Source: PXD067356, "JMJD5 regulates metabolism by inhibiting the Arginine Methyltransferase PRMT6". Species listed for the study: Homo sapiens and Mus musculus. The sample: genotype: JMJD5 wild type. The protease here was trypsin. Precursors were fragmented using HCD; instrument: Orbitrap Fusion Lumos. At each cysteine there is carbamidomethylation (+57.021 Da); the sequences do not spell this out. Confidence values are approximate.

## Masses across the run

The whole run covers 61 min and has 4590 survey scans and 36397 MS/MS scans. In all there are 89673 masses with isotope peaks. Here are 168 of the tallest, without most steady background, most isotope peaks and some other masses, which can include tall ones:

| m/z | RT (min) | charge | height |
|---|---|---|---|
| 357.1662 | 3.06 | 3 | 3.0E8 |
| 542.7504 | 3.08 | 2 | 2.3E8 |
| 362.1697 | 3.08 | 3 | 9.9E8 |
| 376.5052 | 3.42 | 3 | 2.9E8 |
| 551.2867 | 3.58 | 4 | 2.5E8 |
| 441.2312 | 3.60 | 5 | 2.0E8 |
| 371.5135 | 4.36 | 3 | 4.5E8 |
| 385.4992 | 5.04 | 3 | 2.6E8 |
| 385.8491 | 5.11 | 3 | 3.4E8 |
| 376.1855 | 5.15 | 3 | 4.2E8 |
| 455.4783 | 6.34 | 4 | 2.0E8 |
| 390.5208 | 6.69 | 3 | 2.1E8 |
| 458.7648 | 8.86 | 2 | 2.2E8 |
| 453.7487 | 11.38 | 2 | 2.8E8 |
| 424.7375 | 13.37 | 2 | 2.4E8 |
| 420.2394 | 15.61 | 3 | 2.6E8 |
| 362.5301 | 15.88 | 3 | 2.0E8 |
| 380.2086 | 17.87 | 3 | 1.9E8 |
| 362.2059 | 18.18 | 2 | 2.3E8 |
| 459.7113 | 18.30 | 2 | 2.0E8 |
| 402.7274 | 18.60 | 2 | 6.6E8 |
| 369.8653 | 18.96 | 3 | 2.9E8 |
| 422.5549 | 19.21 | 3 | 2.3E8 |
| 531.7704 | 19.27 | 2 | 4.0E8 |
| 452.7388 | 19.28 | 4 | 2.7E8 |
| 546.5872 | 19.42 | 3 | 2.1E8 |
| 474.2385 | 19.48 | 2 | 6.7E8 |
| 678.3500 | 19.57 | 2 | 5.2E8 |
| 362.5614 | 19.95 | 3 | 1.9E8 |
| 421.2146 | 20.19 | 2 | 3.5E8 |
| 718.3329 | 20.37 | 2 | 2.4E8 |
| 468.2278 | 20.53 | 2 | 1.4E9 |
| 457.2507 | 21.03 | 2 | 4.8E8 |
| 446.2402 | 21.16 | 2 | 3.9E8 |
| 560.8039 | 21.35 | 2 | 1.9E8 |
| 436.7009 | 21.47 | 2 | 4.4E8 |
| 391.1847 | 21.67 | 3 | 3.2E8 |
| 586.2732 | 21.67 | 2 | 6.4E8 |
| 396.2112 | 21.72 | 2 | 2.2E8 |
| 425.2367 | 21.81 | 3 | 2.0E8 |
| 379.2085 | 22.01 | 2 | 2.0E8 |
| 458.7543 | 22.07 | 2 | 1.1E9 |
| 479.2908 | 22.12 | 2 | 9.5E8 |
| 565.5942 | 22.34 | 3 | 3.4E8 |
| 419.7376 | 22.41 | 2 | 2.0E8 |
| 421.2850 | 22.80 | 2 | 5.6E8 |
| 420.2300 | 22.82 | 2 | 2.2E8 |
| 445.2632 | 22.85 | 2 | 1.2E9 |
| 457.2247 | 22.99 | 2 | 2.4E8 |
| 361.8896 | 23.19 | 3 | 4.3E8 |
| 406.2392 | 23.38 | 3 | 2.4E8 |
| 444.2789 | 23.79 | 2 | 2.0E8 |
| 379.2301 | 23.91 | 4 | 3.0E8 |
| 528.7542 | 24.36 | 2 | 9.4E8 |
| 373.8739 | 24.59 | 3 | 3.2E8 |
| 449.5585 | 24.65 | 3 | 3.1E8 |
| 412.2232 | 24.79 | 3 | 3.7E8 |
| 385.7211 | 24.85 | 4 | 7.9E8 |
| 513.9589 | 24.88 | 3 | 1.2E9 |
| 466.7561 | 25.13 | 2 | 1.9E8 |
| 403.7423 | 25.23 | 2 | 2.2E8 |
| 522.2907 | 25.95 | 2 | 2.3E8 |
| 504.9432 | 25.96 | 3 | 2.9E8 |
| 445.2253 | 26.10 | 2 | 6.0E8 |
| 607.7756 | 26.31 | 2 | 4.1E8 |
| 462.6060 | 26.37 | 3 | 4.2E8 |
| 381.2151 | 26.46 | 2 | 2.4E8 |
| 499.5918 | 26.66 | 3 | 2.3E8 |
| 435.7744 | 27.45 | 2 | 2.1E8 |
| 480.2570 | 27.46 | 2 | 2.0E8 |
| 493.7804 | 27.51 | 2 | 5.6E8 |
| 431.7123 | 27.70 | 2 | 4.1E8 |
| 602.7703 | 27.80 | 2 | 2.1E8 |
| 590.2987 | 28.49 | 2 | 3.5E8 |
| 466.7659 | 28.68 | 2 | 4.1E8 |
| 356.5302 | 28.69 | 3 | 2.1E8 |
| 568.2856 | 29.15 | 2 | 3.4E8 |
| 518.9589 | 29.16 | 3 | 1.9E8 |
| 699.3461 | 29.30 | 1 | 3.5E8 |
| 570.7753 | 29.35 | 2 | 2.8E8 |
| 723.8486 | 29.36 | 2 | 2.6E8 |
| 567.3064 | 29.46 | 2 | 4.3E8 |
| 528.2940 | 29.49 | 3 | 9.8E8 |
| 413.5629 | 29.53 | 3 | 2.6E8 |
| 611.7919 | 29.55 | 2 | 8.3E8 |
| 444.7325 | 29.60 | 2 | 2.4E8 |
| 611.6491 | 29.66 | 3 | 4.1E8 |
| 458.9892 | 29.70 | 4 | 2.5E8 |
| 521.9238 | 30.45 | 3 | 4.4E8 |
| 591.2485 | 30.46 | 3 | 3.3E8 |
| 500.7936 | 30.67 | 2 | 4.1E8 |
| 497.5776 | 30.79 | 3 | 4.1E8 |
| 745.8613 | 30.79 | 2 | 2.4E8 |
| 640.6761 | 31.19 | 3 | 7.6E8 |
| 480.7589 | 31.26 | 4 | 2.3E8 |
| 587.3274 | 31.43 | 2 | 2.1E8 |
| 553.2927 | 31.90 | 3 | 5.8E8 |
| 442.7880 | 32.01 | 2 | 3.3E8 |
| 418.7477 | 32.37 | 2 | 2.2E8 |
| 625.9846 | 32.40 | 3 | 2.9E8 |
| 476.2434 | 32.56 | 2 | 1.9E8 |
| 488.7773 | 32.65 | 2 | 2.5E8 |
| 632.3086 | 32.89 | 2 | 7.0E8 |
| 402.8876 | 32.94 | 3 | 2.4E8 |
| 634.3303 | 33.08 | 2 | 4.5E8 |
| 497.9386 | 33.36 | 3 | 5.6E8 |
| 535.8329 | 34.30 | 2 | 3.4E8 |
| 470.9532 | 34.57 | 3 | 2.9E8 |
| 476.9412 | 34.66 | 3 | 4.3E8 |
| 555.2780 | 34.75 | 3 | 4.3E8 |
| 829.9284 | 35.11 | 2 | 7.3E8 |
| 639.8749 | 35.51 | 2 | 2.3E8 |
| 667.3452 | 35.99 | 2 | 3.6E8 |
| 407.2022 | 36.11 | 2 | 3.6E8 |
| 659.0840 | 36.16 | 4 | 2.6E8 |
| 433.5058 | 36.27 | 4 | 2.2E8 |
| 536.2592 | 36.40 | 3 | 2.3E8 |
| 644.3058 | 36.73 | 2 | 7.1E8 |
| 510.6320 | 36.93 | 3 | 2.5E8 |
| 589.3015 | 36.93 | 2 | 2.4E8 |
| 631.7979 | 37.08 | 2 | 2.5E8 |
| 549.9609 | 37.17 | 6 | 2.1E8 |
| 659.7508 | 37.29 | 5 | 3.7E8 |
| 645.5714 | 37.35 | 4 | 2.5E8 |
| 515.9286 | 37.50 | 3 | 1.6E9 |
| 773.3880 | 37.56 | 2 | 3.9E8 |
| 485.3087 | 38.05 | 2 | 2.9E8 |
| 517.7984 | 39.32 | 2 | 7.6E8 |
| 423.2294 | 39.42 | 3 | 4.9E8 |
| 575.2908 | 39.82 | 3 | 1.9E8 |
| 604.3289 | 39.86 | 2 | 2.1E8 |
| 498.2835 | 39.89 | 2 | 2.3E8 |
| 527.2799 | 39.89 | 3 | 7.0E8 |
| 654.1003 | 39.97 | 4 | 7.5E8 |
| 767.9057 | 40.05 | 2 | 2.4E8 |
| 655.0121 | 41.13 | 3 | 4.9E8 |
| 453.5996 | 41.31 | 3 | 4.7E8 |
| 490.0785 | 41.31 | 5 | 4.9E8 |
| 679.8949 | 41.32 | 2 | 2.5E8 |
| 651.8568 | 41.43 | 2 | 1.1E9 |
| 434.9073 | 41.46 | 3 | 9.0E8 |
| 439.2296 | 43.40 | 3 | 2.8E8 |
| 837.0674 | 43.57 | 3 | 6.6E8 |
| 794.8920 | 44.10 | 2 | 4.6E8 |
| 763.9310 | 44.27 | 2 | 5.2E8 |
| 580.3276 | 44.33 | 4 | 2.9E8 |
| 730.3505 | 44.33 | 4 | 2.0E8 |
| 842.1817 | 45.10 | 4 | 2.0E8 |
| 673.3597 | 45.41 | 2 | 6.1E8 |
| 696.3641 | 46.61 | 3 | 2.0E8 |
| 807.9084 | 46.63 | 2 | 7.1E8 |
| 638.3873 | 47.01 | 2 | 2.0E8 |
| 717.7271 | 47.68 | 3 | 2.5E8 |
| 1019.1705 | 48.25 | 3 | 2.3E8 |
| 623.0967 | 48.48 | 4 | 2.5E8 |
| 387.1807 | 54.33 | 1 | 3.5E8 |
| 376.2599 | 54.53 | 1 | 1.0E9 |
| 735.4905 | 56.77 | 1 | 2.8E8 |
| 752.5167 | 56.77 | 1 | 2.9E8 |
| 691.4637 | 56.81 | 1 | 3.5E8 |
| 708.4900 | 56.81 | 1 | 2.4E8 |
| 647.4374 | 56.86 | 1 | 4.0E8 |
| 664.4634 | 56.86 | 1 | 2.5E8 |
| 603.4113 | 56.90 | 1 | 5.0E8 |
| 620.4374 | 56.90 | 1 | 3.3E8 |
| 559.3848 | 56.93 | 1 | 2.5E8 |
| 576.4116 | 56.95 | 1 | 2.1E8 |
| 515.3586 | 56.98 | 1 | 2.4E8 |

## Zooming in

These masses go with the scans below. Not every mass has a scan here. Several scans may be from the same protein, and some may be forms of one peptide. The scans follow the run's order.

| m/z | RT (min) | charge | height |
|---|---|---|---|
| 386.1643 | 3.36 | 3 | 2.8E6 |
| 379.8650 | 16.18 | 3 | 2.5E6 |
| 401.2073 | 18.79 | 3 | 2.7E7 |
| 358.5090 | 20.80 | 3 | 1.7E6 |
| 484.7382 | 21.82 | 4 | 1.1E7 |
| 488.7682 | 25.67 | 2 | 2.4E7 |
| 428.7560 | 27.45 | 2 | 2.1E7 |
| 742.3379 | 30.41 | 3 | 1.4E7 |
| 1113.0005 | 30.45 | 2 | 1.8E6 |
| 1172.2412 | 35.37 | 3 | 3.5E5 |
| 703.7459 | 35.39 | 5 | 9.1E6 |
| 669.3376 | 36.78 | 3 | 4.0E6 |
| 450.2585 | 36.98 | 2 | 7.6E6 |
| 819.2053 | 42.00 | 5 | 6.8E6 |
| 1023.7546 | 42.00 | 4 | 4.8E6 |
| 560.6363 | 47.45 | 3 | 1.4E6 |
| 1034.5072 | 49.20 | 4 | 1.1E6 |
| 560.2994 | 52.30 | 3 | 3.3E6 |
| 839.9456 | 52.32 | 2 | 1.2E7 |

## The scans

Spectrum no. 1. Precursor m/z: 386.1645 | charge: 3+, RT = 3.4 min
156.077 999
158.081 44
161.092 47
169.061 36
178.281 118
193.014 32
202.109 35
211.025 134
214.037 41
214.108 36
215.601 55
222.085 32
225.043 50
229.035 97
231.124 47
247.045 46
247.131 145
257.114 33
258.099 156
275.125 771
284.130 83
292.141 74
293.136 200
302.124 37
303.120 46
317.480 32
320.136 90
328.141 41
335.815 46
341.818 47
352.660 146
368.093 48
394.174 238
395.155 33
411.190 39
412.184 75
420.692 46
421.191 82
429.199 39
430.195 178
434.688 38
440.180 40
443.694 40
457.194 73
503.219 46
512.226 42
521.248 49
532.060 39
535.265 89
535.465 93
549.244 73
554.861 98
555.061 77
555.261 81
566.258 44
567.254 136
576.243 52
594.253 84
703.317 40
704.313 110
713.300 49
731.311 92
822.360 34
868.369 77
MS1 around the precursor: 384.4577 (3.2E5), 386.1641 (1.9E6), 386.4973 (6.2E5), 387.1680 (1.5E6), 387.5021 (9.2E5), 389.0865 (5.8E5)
Annotated peaks: no ion series assigned
Match: not identified

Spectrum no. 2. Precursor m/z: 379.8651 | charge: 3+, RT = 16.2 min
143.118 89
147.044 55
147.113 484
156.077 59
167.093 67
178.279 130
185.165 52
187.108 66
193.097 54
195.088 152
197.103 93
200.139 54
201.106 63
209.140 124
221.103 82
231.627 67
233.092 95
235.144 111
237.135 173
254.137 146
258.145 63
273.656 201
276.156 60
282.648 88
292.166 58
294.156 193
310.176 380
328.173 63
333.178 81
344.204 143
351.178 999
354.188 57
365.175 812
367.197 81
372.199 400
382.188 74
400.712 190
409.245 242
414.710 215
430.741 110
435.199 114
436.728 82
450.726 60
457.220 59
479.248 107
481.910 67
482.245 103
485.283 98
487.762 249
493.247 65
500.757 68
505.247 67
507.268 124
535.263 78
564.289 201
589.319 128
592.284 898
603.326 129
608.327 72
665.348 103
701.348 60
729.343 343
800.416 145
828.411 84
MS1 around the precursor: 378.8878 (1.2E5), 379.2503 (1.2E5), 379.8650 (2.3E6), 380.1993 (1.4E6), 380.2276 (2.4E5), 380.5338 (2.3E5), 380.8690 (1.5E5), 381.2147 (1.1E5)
Annotated peaks: 147.113 [y1]; 167.093 [int GH-28]; 195.088 [int GH]; 197.103 [b2-17]; 209.140 [int HV-28]; 237.135 [int HV]; 273.656 [y4^2]; 292.166 [y2-18]; 294.156 [int GHV]; 310.176 [y2]; 344.204 [a4]; 354.188 [b4-18]; 365.175 [b7^2]; 372.199 [b4]; 409.245 [y3]; 414.710 [b8^2]; 457.220 [int YGHV]; 507.268 [a5]; 535.263 [b5]; 564.289 [a6]; 592.284 [b6]; 603.326 [y5]; 701.348 [a7]; 729.343 [b7]; 800.416 [a8]; 828.411 [b8]
Match: GRGTYGHVYK 0.99
Protein: Cyclin-dependent kinase 8 (CDK8, P49336) (or a close relative)

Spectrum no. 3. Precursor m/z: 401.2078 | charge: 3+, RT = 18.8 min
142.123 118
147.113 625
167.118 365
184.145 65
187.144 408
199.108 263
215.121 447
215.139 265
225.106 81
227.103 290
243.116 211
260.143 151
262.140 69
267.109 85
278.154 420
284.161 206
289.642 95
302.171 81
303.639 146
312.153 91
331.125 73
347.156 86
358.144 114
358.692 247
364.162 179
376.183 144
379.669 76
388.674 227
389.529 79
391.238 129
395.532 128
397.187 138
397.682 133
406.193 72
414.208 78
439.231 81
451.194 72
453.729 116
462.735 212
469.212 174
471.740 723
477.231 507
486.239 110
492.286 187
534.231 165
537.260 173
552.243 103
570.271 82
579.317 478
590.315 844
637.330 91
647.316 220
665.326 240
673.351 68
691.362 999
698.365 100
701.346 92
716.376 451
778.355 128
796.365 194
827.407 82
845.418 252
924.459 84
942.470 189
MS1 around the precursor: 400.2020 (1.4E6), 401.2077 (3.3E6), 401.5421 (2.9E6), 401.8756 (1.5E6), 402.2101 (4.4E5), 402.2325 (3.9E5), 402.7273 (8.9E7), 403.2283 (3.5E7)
Annotated peaks: 147.113 [y1]; 187.144 [int TL-28]; 199.108 [int PE-28]; 215.139 [int TL]; 227.103 [int PE]; 243.116 [b2-17]; 260.143 [b2]; 267.109 [int EH]; 278.154 [y2]; 284.161 [int STL-18]; 302.171 [int STL]; 303.639 [b5-17^2]; 312.153 [b5^2]; 347.156 [b6-17^2]; 358.144 [int MPE]; 358.692 [y6^2]; 364.162 [int PEH]; 391.238 [y3]; 395.532 [precursor-17^3]; 397.187 [b7-18^2]; 397.682 [b7-17^2]; 406.193 [b7^2]; 414.208 [y7-18^2]; 439.231 [int HSTL]; 451.194 [int PEHS]; 453.729 [b8-18^2]; 462.735 [b8^2]; 469.212 [b4-17]; 471.740 [y8^2]; 486.239 [b4]; 492.286 [y4]; 537.260 [y9^2]; 552.243 [int PEHST]; 579.317 [y5]; 665.326 [int PEHSTL]; 698.365 [y6-18]; 716.376 [y6]; 827.407 [y7-18]; 845.418 [y7]; 924.459 [b8]; 942.470 [y8]
Match: KMPEHSTLMK 0.99
Protein: Cyclin-dependent kinase 8 (CDK8, P49336)

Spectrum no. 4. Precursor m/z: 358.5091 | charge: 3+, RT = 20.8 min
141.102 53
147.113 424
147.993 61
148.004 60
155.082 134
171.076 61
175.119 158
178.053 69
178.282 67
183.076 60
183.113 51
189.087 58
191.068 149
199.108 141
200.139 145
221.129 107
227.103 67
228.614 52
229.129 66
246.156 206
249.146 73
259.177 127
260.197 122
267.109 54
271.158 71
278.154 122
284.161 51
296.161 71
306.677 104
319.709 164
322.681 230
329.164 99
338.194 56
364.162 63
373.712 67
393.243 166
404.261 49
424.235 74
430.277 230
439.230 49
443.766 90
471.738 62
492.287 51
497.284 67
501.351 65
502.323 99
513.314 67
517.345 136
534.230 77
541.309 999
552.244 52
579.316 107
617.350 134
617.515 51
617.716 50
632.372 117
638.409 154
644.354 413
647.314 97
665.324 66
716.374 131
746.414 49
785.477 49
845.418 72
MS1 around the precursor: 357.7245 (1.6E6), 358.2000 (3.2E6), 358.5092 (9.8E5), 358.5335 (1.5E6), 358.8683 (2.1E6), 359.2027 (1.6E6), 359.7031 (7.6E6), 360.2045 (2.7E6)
Relative to scan 3, this peptide measures about 128.10 Da lighter. Shared peaks include that scan's y1, y2, y4, y5, y6, y7 and y8^2.
Annotated peaks: 147.113 [y1]; 278.154 [y2]; 471.738 [y8^2]; 492.287 [y4]; 579.316 [y5]; 716.374 [y6]; 845.418 [y7]
Match: MPEHSTLMK 0.90
Protein: Cyclin-dependent kinase 8 (CDK8, P49336)
Probably co-isolated: NITNDIRTK [z=3] - 404.261 [y3]; 517.345 [y4]; 632.372 [y5]; 746.414 [y6]

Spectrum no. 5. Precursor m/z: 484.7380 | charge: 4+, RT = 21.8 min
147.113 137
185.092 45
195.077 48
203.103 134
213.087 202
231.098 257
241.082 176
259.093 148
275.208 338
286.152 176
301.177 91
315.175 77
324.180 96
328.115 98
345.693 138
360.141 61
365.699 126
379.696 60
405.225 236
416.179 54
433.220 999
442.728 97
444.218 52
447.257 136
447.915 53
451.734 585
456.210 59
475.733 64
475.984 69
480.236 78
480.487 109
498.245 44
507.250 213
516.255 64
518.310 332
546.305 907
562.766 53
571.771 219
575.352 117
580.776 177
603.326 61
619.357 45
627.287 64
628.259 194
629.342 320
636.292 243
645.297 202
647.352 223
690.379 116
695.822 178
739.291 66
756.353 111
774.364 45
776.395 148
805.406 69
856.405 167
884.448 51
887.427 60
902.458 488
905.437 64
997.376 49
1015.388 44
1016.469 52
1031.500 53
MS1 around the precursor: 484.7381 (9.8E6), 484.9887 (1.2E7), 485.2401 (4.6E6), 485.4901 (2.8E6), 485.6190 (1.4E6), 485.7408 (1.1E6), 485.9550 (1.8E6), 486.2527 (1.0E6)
Annotated peaks: 147.113 [y1]; 185.092 [int PD-28]; 203.103 [int TE-28]; 213.087 [int PD]; 231.098 [int TE]; 241.082 [int EE-18]; 259.093 [int EE]; 275.208 [y2]; 286.152 [b2]; 315.175 [b5-18^2]; 324.180 [b5^2]; 328.115 [int PDD]; 345.693 [y6^2]; 360.141 [int TEE]; 379.696 [b6-18^2]; 405.225 [a3]; 416.179 [int DDKG]; 433.220 [b3]; 442.728 [y8-18^2]; 444.218 [b7-18^2]; 447.257 [y4]; 451.734 [y8^2]; 456.210 [int PDDK]; 480.236 [precursor-18^4]; 480.487 [precursor-17^4]; 507.250 [y9-18^2]; 516.255 [y9^2]; 518.310 [a4]; 546.305 [b4]; 571.771 [y10-18^2]; 575.352 [y5]; 580.776 [y10^2]; 619.357 [a5]; 628.259 [int PDDKGD]; 629.342 [b5-18]; 636.292 [y11-18^2]; 645.297 [y11^2]; 647.352 [b5]; 690.379 [y6]; 695.822 [y12^2]; 776.395 [b6]; 805.406 [y7]; 884.448 [y8-18]; 887.427 [b7-18]; 902.458 [y8]; 905.437 [b7]; 1016.469 [b8-18]; 1031.500 [y9]
Match: REFLTEEEPDDKGDKK 0.99
Protein: Cyclin-dependent kinase 8 (CDK8, P49336)

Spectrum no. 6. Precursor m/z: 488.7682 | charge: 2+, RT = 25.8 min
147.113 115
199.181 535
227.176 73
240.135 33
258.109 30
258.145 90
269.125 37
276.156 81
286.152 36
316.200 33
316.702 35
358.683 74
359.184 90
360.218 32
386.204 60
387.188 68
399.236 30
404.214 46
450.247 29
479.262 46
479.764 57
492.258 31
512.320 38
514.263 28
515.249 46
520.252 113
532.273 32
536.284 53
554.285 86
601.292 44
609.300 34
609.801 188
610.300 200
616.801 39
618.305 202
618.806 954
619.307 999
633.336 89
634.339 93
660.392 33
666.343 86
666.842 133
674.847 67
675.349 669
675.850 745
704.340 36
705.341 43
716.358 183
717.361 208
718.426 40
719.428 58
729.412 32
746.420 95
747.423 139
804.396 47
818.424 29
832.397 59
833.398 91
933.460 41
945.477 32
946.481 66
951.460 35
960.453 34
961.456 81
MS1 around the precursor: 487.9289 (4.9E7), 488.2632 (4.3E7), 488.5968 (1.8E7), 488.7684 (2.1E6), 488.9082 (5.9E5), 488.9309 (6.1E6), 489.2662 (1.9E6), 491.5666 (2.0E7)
Annotated peaks: no ion series assigned
Match: not identified
Several fragments fit a peptide of similar m/z: LIERFSPSQQEK [z=3] - 147.113 [y1]; 227.176 [b2]; 276.156 [y2]; 404.214 [y3]; 512.320 [b4]; 532.273 [y4]; 619.307 [y5]; 716.358 [y6]; 746.420 [b6]

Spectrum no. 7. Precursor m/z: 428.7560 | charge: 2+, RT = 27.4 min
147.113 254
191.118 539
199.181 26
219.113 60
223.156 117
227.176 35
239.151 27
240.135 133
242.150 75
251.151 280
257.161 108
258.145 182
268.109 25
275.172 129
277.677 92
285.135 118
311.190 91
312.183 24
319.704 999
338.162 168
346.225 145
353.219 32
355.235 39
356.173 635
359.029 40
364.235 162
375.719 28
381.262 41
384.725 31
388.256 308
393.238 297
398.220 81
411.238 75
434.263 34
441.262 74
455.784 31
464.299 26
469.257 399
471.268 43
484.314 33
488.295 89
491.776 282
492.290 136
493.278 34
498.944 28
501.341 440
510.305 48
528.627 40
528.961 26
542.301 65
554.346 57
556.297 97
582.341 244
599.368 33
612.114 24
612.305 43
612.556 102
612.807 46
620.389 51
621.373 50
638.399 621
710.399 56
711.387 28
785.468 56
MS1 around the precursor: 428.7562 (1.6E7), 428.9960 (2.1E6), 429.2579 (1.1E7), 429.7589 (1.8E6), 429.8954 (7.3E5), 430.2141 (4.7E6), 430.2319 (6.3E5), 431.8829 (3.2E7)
Annotated peaks: 147.113 [y1]; 191.118 [a2]; 199.181 [int LL-28]; 219.113 [b2]; 223.156 [int HL-28]; 227.176 [int LL]; 242.150 [int LQ]; 251.151 [int HL]; 257.161 [y2-18]; 258.145 [y2-17]; 275.172 [y2]; 285.135 [int FH]; 311.190 [y5-17^2]; 319.704 [y5^2]; 338.162 [b3-18]; 355.235 [int LLQ]; 356.173 [b3]; 364.235 [int HLL]; 384.725 [y6-17^2]; 388.256 [y3]; 393.238 [y6^2]; 398.220 [int FHL]; 441.262 [a4]; 469.257 [b4]; 484.314 [y4-17]; 501.341 [y4]; 554.346 [a5]; 582.341 [b5]; 621.373 [y5-17]; 638.399 [y5]; 710.399 [b6]; 785.468 [y6]
Match: AFHLLQK 0.99
Protein: Cyclin-dependent kinase 8 (CDK8, P49336)

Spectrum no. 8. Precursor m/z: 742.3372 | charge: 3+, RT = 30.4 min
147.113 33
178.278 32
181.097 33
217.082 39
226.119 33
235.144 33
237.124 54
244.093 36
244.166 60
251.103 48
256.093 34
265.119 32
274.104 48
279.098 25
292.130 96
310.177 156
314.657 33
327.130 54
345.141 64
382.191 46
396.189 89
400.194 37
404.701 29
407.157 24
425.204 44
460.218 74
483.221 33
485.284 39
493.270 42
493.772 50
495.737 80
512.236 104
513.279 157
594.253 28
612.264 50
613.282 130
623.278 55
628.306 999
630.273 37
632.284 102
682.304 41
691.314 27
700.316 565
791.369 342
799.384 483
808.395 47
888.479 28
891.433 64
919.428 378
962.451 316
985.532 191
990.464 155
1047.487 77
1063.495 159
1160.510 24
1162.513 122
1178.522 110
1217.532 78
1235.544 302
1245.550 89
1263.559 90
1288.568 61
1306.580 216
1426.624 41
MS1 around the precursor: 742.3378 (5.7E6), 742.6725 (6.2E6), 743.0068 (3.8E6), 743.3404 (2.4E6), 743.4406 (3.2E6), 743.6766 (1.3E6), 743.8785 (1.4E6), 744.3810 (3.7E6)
Annotated peaks: 147.113 [y1]; 217.082 [int DT]; 237.124 [int TY-28]; 244.093 [int EGG]; 251.103 [int DY-28]; 256.093 [int GDT-18]; 265.119 [int TY]; 274.104 [int GDT]; 279.098 [int DY]; 292.130 [int YQ]; 310.177 [y2]; 314.657 [b6^2]; 345.141 [int AGDT]; 396.189 [b7^2]; 400.194 [b4]; 407.157 [int DYQ]; 425.204 [y3]; 460.218 [b8^2]; 485.284 [a5]; 495.737 [b9^2]; 512.236 [y4]; 513.279 [b5]; 613.282 [y5]; 623.278 [b12-18^2]; 628.306 [b6]; 632.284 [b12^2]; 682.304 [y6-18]; 700.316 [y6]; 791.369 [b7]; 799.384 [y7]; 891.433 [a8]; 919.428 [b8]; 962.451 [y8]; 990.464 [b9]; 1047.487 [b10]; 1063.495 [y9]; 1160.510 [y10-18]; 1162.513 [b11]; 1178.522 [y10]; 1217.532 [y11-18]; 1235.544 [y11]; 1245.550 [b12-18]; 1263.559 [b12]; 1288.568 [y12-18]; 1306.580 [y12]; 1426.624 [b13]
Match: REGGIDYQAGDTYVSTSDYK 0.99
Protein: Cyclin-dependent kinase 13 (CDK13, Q14004)

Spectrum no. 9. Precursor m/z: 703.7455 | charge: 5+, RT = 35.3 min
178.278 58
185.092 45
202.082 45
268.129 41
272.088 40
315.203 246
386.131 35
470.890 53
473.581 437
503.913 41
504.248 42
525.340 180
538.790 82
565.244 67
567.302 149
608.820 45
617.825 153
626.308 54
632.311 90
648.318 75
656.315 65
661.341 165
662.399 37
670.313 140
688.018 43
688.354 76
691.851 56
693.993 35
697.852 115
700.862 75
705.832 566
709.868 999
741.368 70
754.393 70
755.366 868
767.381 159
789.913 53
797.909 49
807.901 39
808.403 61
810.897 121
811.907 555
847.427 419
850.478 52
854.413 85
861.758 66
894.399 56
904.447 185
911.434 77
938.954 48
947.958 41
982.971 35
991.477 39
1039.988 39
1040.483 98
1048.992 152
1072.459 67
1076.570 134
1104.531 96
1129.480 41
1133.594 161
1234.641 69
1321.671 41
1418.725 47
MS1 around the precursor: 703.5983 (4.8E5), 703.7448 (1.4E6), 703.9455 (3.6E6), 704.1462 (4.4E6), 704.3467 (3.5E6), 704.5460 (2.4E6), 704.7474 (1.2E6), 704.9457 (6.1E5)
Annotated peaks: 185.092 [int PS]; 202.082 [int NS]; 315.203 [y3]; 470.890 [b12^3]; 473.581 [y14^3]; 503.913 [b13^3]; 504.248 [b13^3 M+1]; 525.340 [y5]; 538.790 [y10^2]; 565.244 [b9^2]; 567.302 [y11^2]; 608.820 [y12-18^2]; 617.825 [y12^2]; 632.311 [b17^3]; 661.341 [y13^2]; 662.399 [y6]; 670.313 [b11^2]; 700.862 [y14-18^2]; 705.832 [b12^2]; 709.868 [y14^2]; 755.366 [b13^2]; 767.381 [y15^2]; 810.897 [y16^2]; 811.907 [b14^2]; 847.427 [b15^2]; 850.478 [y8]; 854.413 [y17^2]; 904.447 [b16^2]; 911.434 [y18^2]; 938.954 [b17-18^2]; 947.958 [b17^2]; 982.971 [b18-17^2]; 991.477 [b18^2]; 1039.988 [b19-18^2]; 1040.483 [b19-17^2]; 1048.992 [b19^2]; 1072.459 [b8]; 1076.570 [y10]; 1129.480 [b9]; 1133.594 [y11]; 1234.641 [y12]; 1321.671 [y13]; 1418.725 [y14]
Match: DHRFEYSHGPIAVLANSSDPSTGPESTHPLPAK 0.99
Protein: Cyclin-dependent kinase 13 (CDK13, Q14004)

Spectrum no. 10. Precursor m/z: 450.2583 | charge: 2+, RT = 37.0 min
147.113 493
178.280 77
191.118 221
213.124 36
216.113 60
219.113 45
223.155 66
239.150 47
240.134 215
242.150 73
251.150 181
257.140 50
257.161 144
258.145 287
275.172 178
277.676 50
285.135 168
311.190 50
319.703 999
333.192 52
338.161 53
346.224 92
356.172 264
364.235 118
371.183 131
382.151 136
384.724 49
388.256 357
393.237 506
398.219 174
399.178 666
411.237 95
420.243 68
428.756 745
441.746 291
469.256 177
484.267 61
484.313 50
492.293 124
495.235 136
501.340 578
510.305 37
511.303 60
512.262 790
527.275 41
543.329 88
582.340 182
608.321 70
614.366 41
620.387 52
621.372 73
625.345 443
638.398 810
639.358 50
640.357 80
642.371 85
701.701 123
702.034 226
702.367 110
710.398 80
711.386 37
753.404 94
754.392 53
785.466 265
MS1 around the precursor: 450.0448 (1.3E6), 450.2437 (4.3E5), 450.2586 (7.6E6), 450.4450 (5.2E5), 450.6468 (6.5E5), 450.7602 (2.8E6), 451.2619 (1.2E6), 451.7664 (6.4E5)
Against scan 7, the neutral mass is about 43.00 Da heavier. The peaks in common include that scan's y1, y2, y3, y4, y5, y5^2, y6 and y6^2. Moved by the same mass: scan 7's b3 to 399.178, b4 to 512.262, b5 to 625.345, b6 to 753.404.
Annotated peaks: 147.113 [y1]; 223.155 [int HL-28]; 242.150 [int LQ]; 251.150 [int HL]; 257.140 [int FH-28]; 257.161 [y2-18]; 258.145 [y2-17]; 275.172 [y2]; 285.135 [int FH]; 311.190 [y5-17^2]; 319.703 [y5^2]; 364.235 [int HLL]; 371.183 [a3]; 384.724 [y6-17^2]; 388.256 [y3]; 393.237 [y6^2]; 398.219 [int FHL]; 399.178 [b3]; 441.746 [precursor-17^2]; 484.267 [a4]; 484.313 [y4-17]; 492.293 [int HLLQ]; 501.340 [y4]; 511.303 [int FHLL]; 512.262 [b4]; 621.372 [y5-17]; 625.345 [b5]; 638.398 [y5]; 753.404 [b6]; 785.466 [y6]
Match: [+43.0058]-AFHLLQK 0.90
Protein: Cyclin-dependent kinase 8 (CDK8, P49336)

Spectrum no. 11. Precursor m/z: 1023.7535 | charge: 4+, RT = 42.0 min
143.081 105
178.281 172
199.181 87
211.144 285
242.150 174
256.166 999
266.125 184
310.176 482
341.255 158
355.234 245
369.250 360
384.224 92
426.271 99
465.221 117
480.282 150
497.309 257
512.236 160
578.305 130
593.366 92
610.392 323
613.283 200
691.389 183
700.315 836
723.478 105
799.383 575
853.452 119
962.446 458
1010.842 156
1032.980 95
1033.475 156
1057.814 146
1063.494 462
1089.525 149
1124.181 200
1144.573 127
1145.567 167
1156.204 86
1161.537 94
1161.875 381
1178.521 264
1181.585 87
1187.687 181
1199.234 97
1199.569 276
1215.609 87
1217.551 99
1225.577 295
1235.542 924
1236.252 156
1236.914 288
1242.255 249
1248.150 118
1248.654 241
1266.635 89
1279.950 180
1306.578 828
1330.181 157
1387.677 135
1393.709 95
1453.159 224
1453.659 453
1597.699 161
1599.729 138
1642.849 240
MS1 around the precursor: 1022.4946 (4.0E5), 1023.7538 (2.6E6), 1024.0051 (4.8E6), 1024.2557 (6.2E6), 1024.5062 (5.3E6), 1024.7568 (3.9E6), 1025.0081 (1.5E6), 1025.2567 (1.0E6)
Compared with scan 8, this peptide measures about 1867.00 Da heavier. Recurring here: scan 8's y5, y6, y7, y8, y9, y10, y11 and y12. Moved by the same mass, divided by the ion's charge: that scan's b6^2 to 1248.150 (b23^2 here), b8^2 to 1393.709 (b25^2 here).
Annotated peaks: 143.081 [b2]; 242.150 [int LQ]; 256.166 [b3]; 266.125 [int QH]; 310.176 [y2]; 341.255 [a4]; 355.234 [int LLQ]; 369.250 [b4]; 426.271 [int ALLQ]; 465.221 [int AQHQ]; 480.282 [b5-17]; 497.309 [b5]; 512.236 [y4]; 593.366 [b6-17]; 610.392 [b6]; 613.283 [y5]; 700.315 [y6]; 723.478 [b7]; 799.383 [y7]; 962.446 [y8]; 1063.494 [y9]; 1161.537 [y31^3]; 1178.521 [y10]; 1187.687 [b11]; 1199.234 [y32^3]; 1199.569 [y32^3 M+1]; 1225.577 [y22^2]; 1235.542 [y11]; 1248.150 [b23^2]; 1248.654 [b23^2 M+1]; 1306.578 [y12]; 1393.709 [b25^2]; 1453.159 [y26^2]; 1453.659 [y26^2 M+1]; 1597.699 [y14]; 1642.849 [b15]
Match: AALLQLLAQHQPQDDPKREGGIDYQAGDTYVSTSDYK 0.99
Protein: Cyclin-dependent kinase 13 (CDK13, Q14004)

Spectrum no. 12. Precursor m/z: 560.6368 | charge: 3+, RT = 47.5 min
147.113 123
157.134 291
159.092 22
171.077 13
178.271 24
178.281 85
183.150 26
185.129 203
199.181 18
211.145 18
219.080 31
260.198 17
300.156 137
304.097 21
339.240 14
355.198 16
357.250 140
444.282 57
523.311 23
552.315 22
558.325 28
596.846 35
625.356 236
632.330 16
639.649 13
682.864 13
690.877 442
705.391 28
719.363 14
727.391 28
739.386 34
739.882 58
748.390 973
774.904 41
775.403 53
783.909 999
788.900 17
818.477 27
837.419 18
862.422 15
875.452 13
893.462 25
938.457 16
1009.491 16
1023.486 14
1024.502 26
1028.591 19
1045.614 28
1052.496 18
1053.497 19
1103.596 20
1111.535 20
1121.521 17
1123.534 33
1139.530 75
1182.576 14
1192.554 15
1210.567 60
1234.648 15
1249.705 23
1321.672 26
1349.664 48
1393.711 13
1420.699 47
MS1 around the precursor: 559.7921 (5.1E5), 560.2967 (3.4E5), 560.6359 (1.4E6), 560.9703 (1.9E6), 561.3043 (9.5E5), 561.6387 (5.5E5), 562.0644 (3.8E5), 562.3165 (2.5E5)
Annotated peaks: 147.113 [y1]; 157.134 [a2]; 183.150 [int PL-28]; 185.129 [b2]; 211.145 [int PL]; 260.198 [y2]; 300.156 [b3]; 304.097 [int DMG]; 339.240 [y3-18]; 357.250 [y3]; 444.282 [y4]; 523.311 [y9^2]; 558.325 [y5]; 596.846 [y10^2]; 625.356 [y11^2]; 690.877 [y12^2]; 705.391 [y6]; 739.386 [y13-18^2]; 739.882 [y13-17^2]; 748.390 [y13^2]; 774.904 [y14-18^2]; 775.403 [y14-17^2]; 783.909 [y14^2]; 818.477 [y7]; 862.422 [b8]; 1028.591 [y9-17]; 1045.614 [y9]; 1249.705 [y11]; 1420.699 [b13]
Match: IADMGFARLFNSPLK 0.99
Protein: Cyclin-dependent kinase 8 (CDK8, P49336) (or a close relative)

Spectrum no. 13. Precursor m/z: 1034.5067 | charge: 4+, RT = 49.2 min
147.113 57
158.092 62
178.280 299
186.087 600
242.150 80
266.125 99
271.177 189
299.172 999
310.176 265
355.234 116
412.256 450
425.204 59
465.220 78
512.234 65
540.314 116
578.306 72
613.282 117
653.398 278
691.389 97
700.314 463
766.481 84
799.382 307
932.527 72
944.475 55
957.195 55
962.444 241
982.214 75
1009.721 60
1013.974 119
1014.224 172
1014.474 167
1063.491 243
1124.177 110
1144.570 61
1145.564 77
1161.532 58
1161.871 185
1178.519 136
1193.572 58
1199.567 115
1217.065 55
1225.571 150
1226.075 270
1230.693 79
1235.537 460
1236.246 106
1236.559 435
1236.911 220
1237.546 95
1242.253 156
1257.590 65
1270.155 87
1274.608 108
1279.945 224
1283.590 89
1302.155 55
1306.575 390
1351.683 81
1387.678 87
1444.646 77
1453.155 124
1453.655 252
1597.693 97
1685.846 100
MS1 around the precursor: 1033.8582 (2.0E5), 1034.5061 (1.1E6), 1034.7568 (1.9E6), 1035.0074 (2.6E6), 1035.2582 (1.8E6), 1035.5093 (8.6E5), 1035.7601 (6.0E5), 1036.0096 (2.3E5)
Compared with scan 11, the neutral mass is about 43.01 Da heavier. The peaks in common include scan 11's y9, y10, y11, y12, y14, y22^2, y26^2 and y31^3. Shifted by that mass: that scan's b3 to 299.172, b4 to 412.256, b5 to 540.314, b6 to 653.398, b7 to 766.481.
Annotated peaks: 147.113 [y1]; 158.092 [a2]; 186.087 [b2]; 242.150 [int LQ]; 266.125 [int QH]; 271.177 [a3]; 299.172 [b3]; 310.176 [y2]; 355.234 [int LLQ]; 412.256 [b4]; 425.204 [y3]; 465.220 [int AQHQ]; 512.234 [y4]; 540.314 [b5]; 613.282 [y5]; 653.398 [b6]; 700.314 [y6]; 766.481 [b7]; 799.382 [y7]; 962.444 [y8]; 1063.491 [y9]; 1161.532 [y31^3]; 1161.871 [y31^3 M+1]; 1178.519 [y10]; 1217.065 [y22-17^2]; 1225.571 [y22^2]; 1226.075 [y22^2 M+1]; 1230.693 [b11]; 1235.537 [y11]; 1306.575 [y12]; 1444.646 [y26-17^2]; 1453.155 [y26^2]; 1453.655 [y26^2 M+1]; 1597.693 [y14]; 1685.846 [b15]
Match: [+43.0058]-AALLQLLAQHQPQDDPKREGGIDYQAGDTYVSTSDYK 0.90
Protein: Cyclin-dependent kinase 13 (CDK13, Q14004)

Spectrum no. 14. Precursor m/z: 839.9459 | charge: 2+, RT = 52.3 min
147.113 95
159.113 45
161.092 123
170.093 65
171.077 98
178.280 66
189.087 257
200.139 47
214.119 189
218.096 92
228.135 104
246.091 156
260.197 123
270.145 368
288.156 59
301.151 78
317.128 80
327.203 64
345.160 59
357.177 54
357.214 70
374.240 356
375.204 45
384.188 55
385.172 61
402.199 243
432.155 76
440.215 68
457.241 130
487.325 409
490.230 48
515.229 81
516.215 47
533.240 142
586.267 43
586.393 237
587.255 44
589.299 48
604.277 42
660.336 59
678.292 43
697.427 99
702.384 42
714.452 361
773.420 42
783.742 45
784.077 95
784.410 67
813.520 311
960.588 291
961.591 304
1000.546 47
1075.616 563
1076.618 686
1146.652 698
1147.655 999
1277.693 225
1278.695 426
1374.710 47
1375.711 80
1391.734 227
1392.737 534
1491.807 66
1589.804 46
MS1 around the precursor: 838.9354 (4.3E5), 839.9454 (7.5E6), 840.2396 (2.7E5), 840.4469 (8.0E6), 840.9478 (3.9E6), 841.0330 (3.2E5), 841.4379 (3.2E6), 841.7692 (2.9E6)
Annotated peaks: 147.113 [y1]; 161.092 [a2]; 171.077 [b2-18]; 189.087 [b2]; 200.139 [int VQ-28]; 214.119 [int VN]; 218.096 [int NM-28]; 228.135 [int VQ]; 246.091 [int NM]; 260.197 [y2]; 270.145 [b3-18]; 288.156 [b3]; 301.151 [int SVN]; 317.128 [int NMA]; 327.203 [int VQV]; 345.160 [int VNM]; 357.214 [y3-17]; 374.240 [y3]; 375.204 [int FVQ]; 384.188 [b4-18]; 385.172 [b4-17]; 402.199 [b4]; 432.155 [int NMAD]; 487.325 [y4]; 490.230 [int DFVQ]; 515.229 [b5-18]; 516.215 [b5-17]; 533.240 [b5]; 586.267 [b6-18]; 586.393 [y5]; 587.255 [b6-17]; 604.277 [b6]; 697.427 [y6-17]; 714.452 [y6]; 813.520 [y7]; 960.588 [y8]; 961.591 [y8 M+1]; 1075.616 [y9]; 1076.618 [y9 M+1]; 1146.652 [y10]; 1277.693 [y11]; 1374.710 [y12-17]; 1391.734 [y12]
Match: TSVNMADFVQVLNIK 0.99
Protein: Cyclin-dependent kinase 13 (CDK13, Q14004)

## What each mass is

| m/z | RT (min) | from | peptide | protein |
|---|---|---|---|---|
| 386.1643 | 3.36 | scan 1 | no label | - |
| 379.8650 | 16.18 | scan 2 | GRGTYGHVYK | CDK8 (or a close relative) |
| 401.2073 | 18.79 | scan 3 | KMPEHSTLMK | CDK8 |
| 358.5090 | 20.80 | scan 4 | MPEHSTLMK | CDK8 |
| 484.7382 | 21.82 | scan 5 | REFLTEEEPDDKGDKK | CDK8 |
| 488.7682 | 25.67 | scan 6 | no label | - |
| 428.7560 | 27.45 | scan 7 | AFHLLQK | CDK8 |
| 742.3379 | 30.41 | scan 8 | REGGIDYQAGDTYVSTSDYK | CDK13 |
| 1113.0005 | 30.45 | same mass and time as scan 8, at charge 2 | REGGIDYQAGDTYVSTSDYK | CDK13 |
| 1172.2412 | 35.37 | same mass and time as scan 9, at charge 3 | DHRFEYSHGPIAVLANSSDPSTGPESTHPLPAK | CDK13 |
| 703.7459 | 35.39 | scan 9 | DHRFEYSHGPIAVLANSSDPSTGPESTHPLPAK | CDK13 |
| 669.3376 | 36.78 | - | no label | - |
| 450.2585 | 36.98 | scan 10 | [+43.0058]-AFHLLQK | CDK8 |
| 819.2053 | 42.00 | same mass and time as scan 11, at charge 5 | AALLQLLAQHQPQDDPKREGGIDYQAGDTYVSTSDYK | CDK13 |
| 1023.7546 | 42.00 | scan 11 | AALLQLLAQHQPQDDPKREGGIDYQAGDTYVSTSDYK | CDK13 |
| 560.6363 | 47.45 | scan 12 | IADMGFARLFNSPLK | CDK8 (or a close relative) |
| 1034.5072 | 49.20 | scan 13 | [+43.0058]-AALLQLLAQHQPQDDPKREGGIDYQAGDTYVSTSDYK | CDK13 |
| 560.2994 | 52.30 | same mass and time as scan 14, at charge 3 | TSVNMADFVQVLNIK | CDK13 |
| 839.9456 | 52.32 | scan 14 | TSVNMADFVQVLNIK | CDK13 |

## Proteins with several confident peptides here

- Scans 2, 3, 4, 5, 7, 10 and 12: 6 peptides of Cyclin-dependent kinase 8 (CDK8, P49336). These scans cover residues 28-37, 171-185, 272-281, 308-314 and 356-371 of its 464 residues. 2 of the peptides could also come from a close relative.
- Scans 8, 9, 11, 13 and 14: 4 peptides of Cyclin-dependent kinase 13 (CDK13, Q14004). These scans cover residues 1103-1117, 1300-1336 and 1424-1456 of its 1512 residues.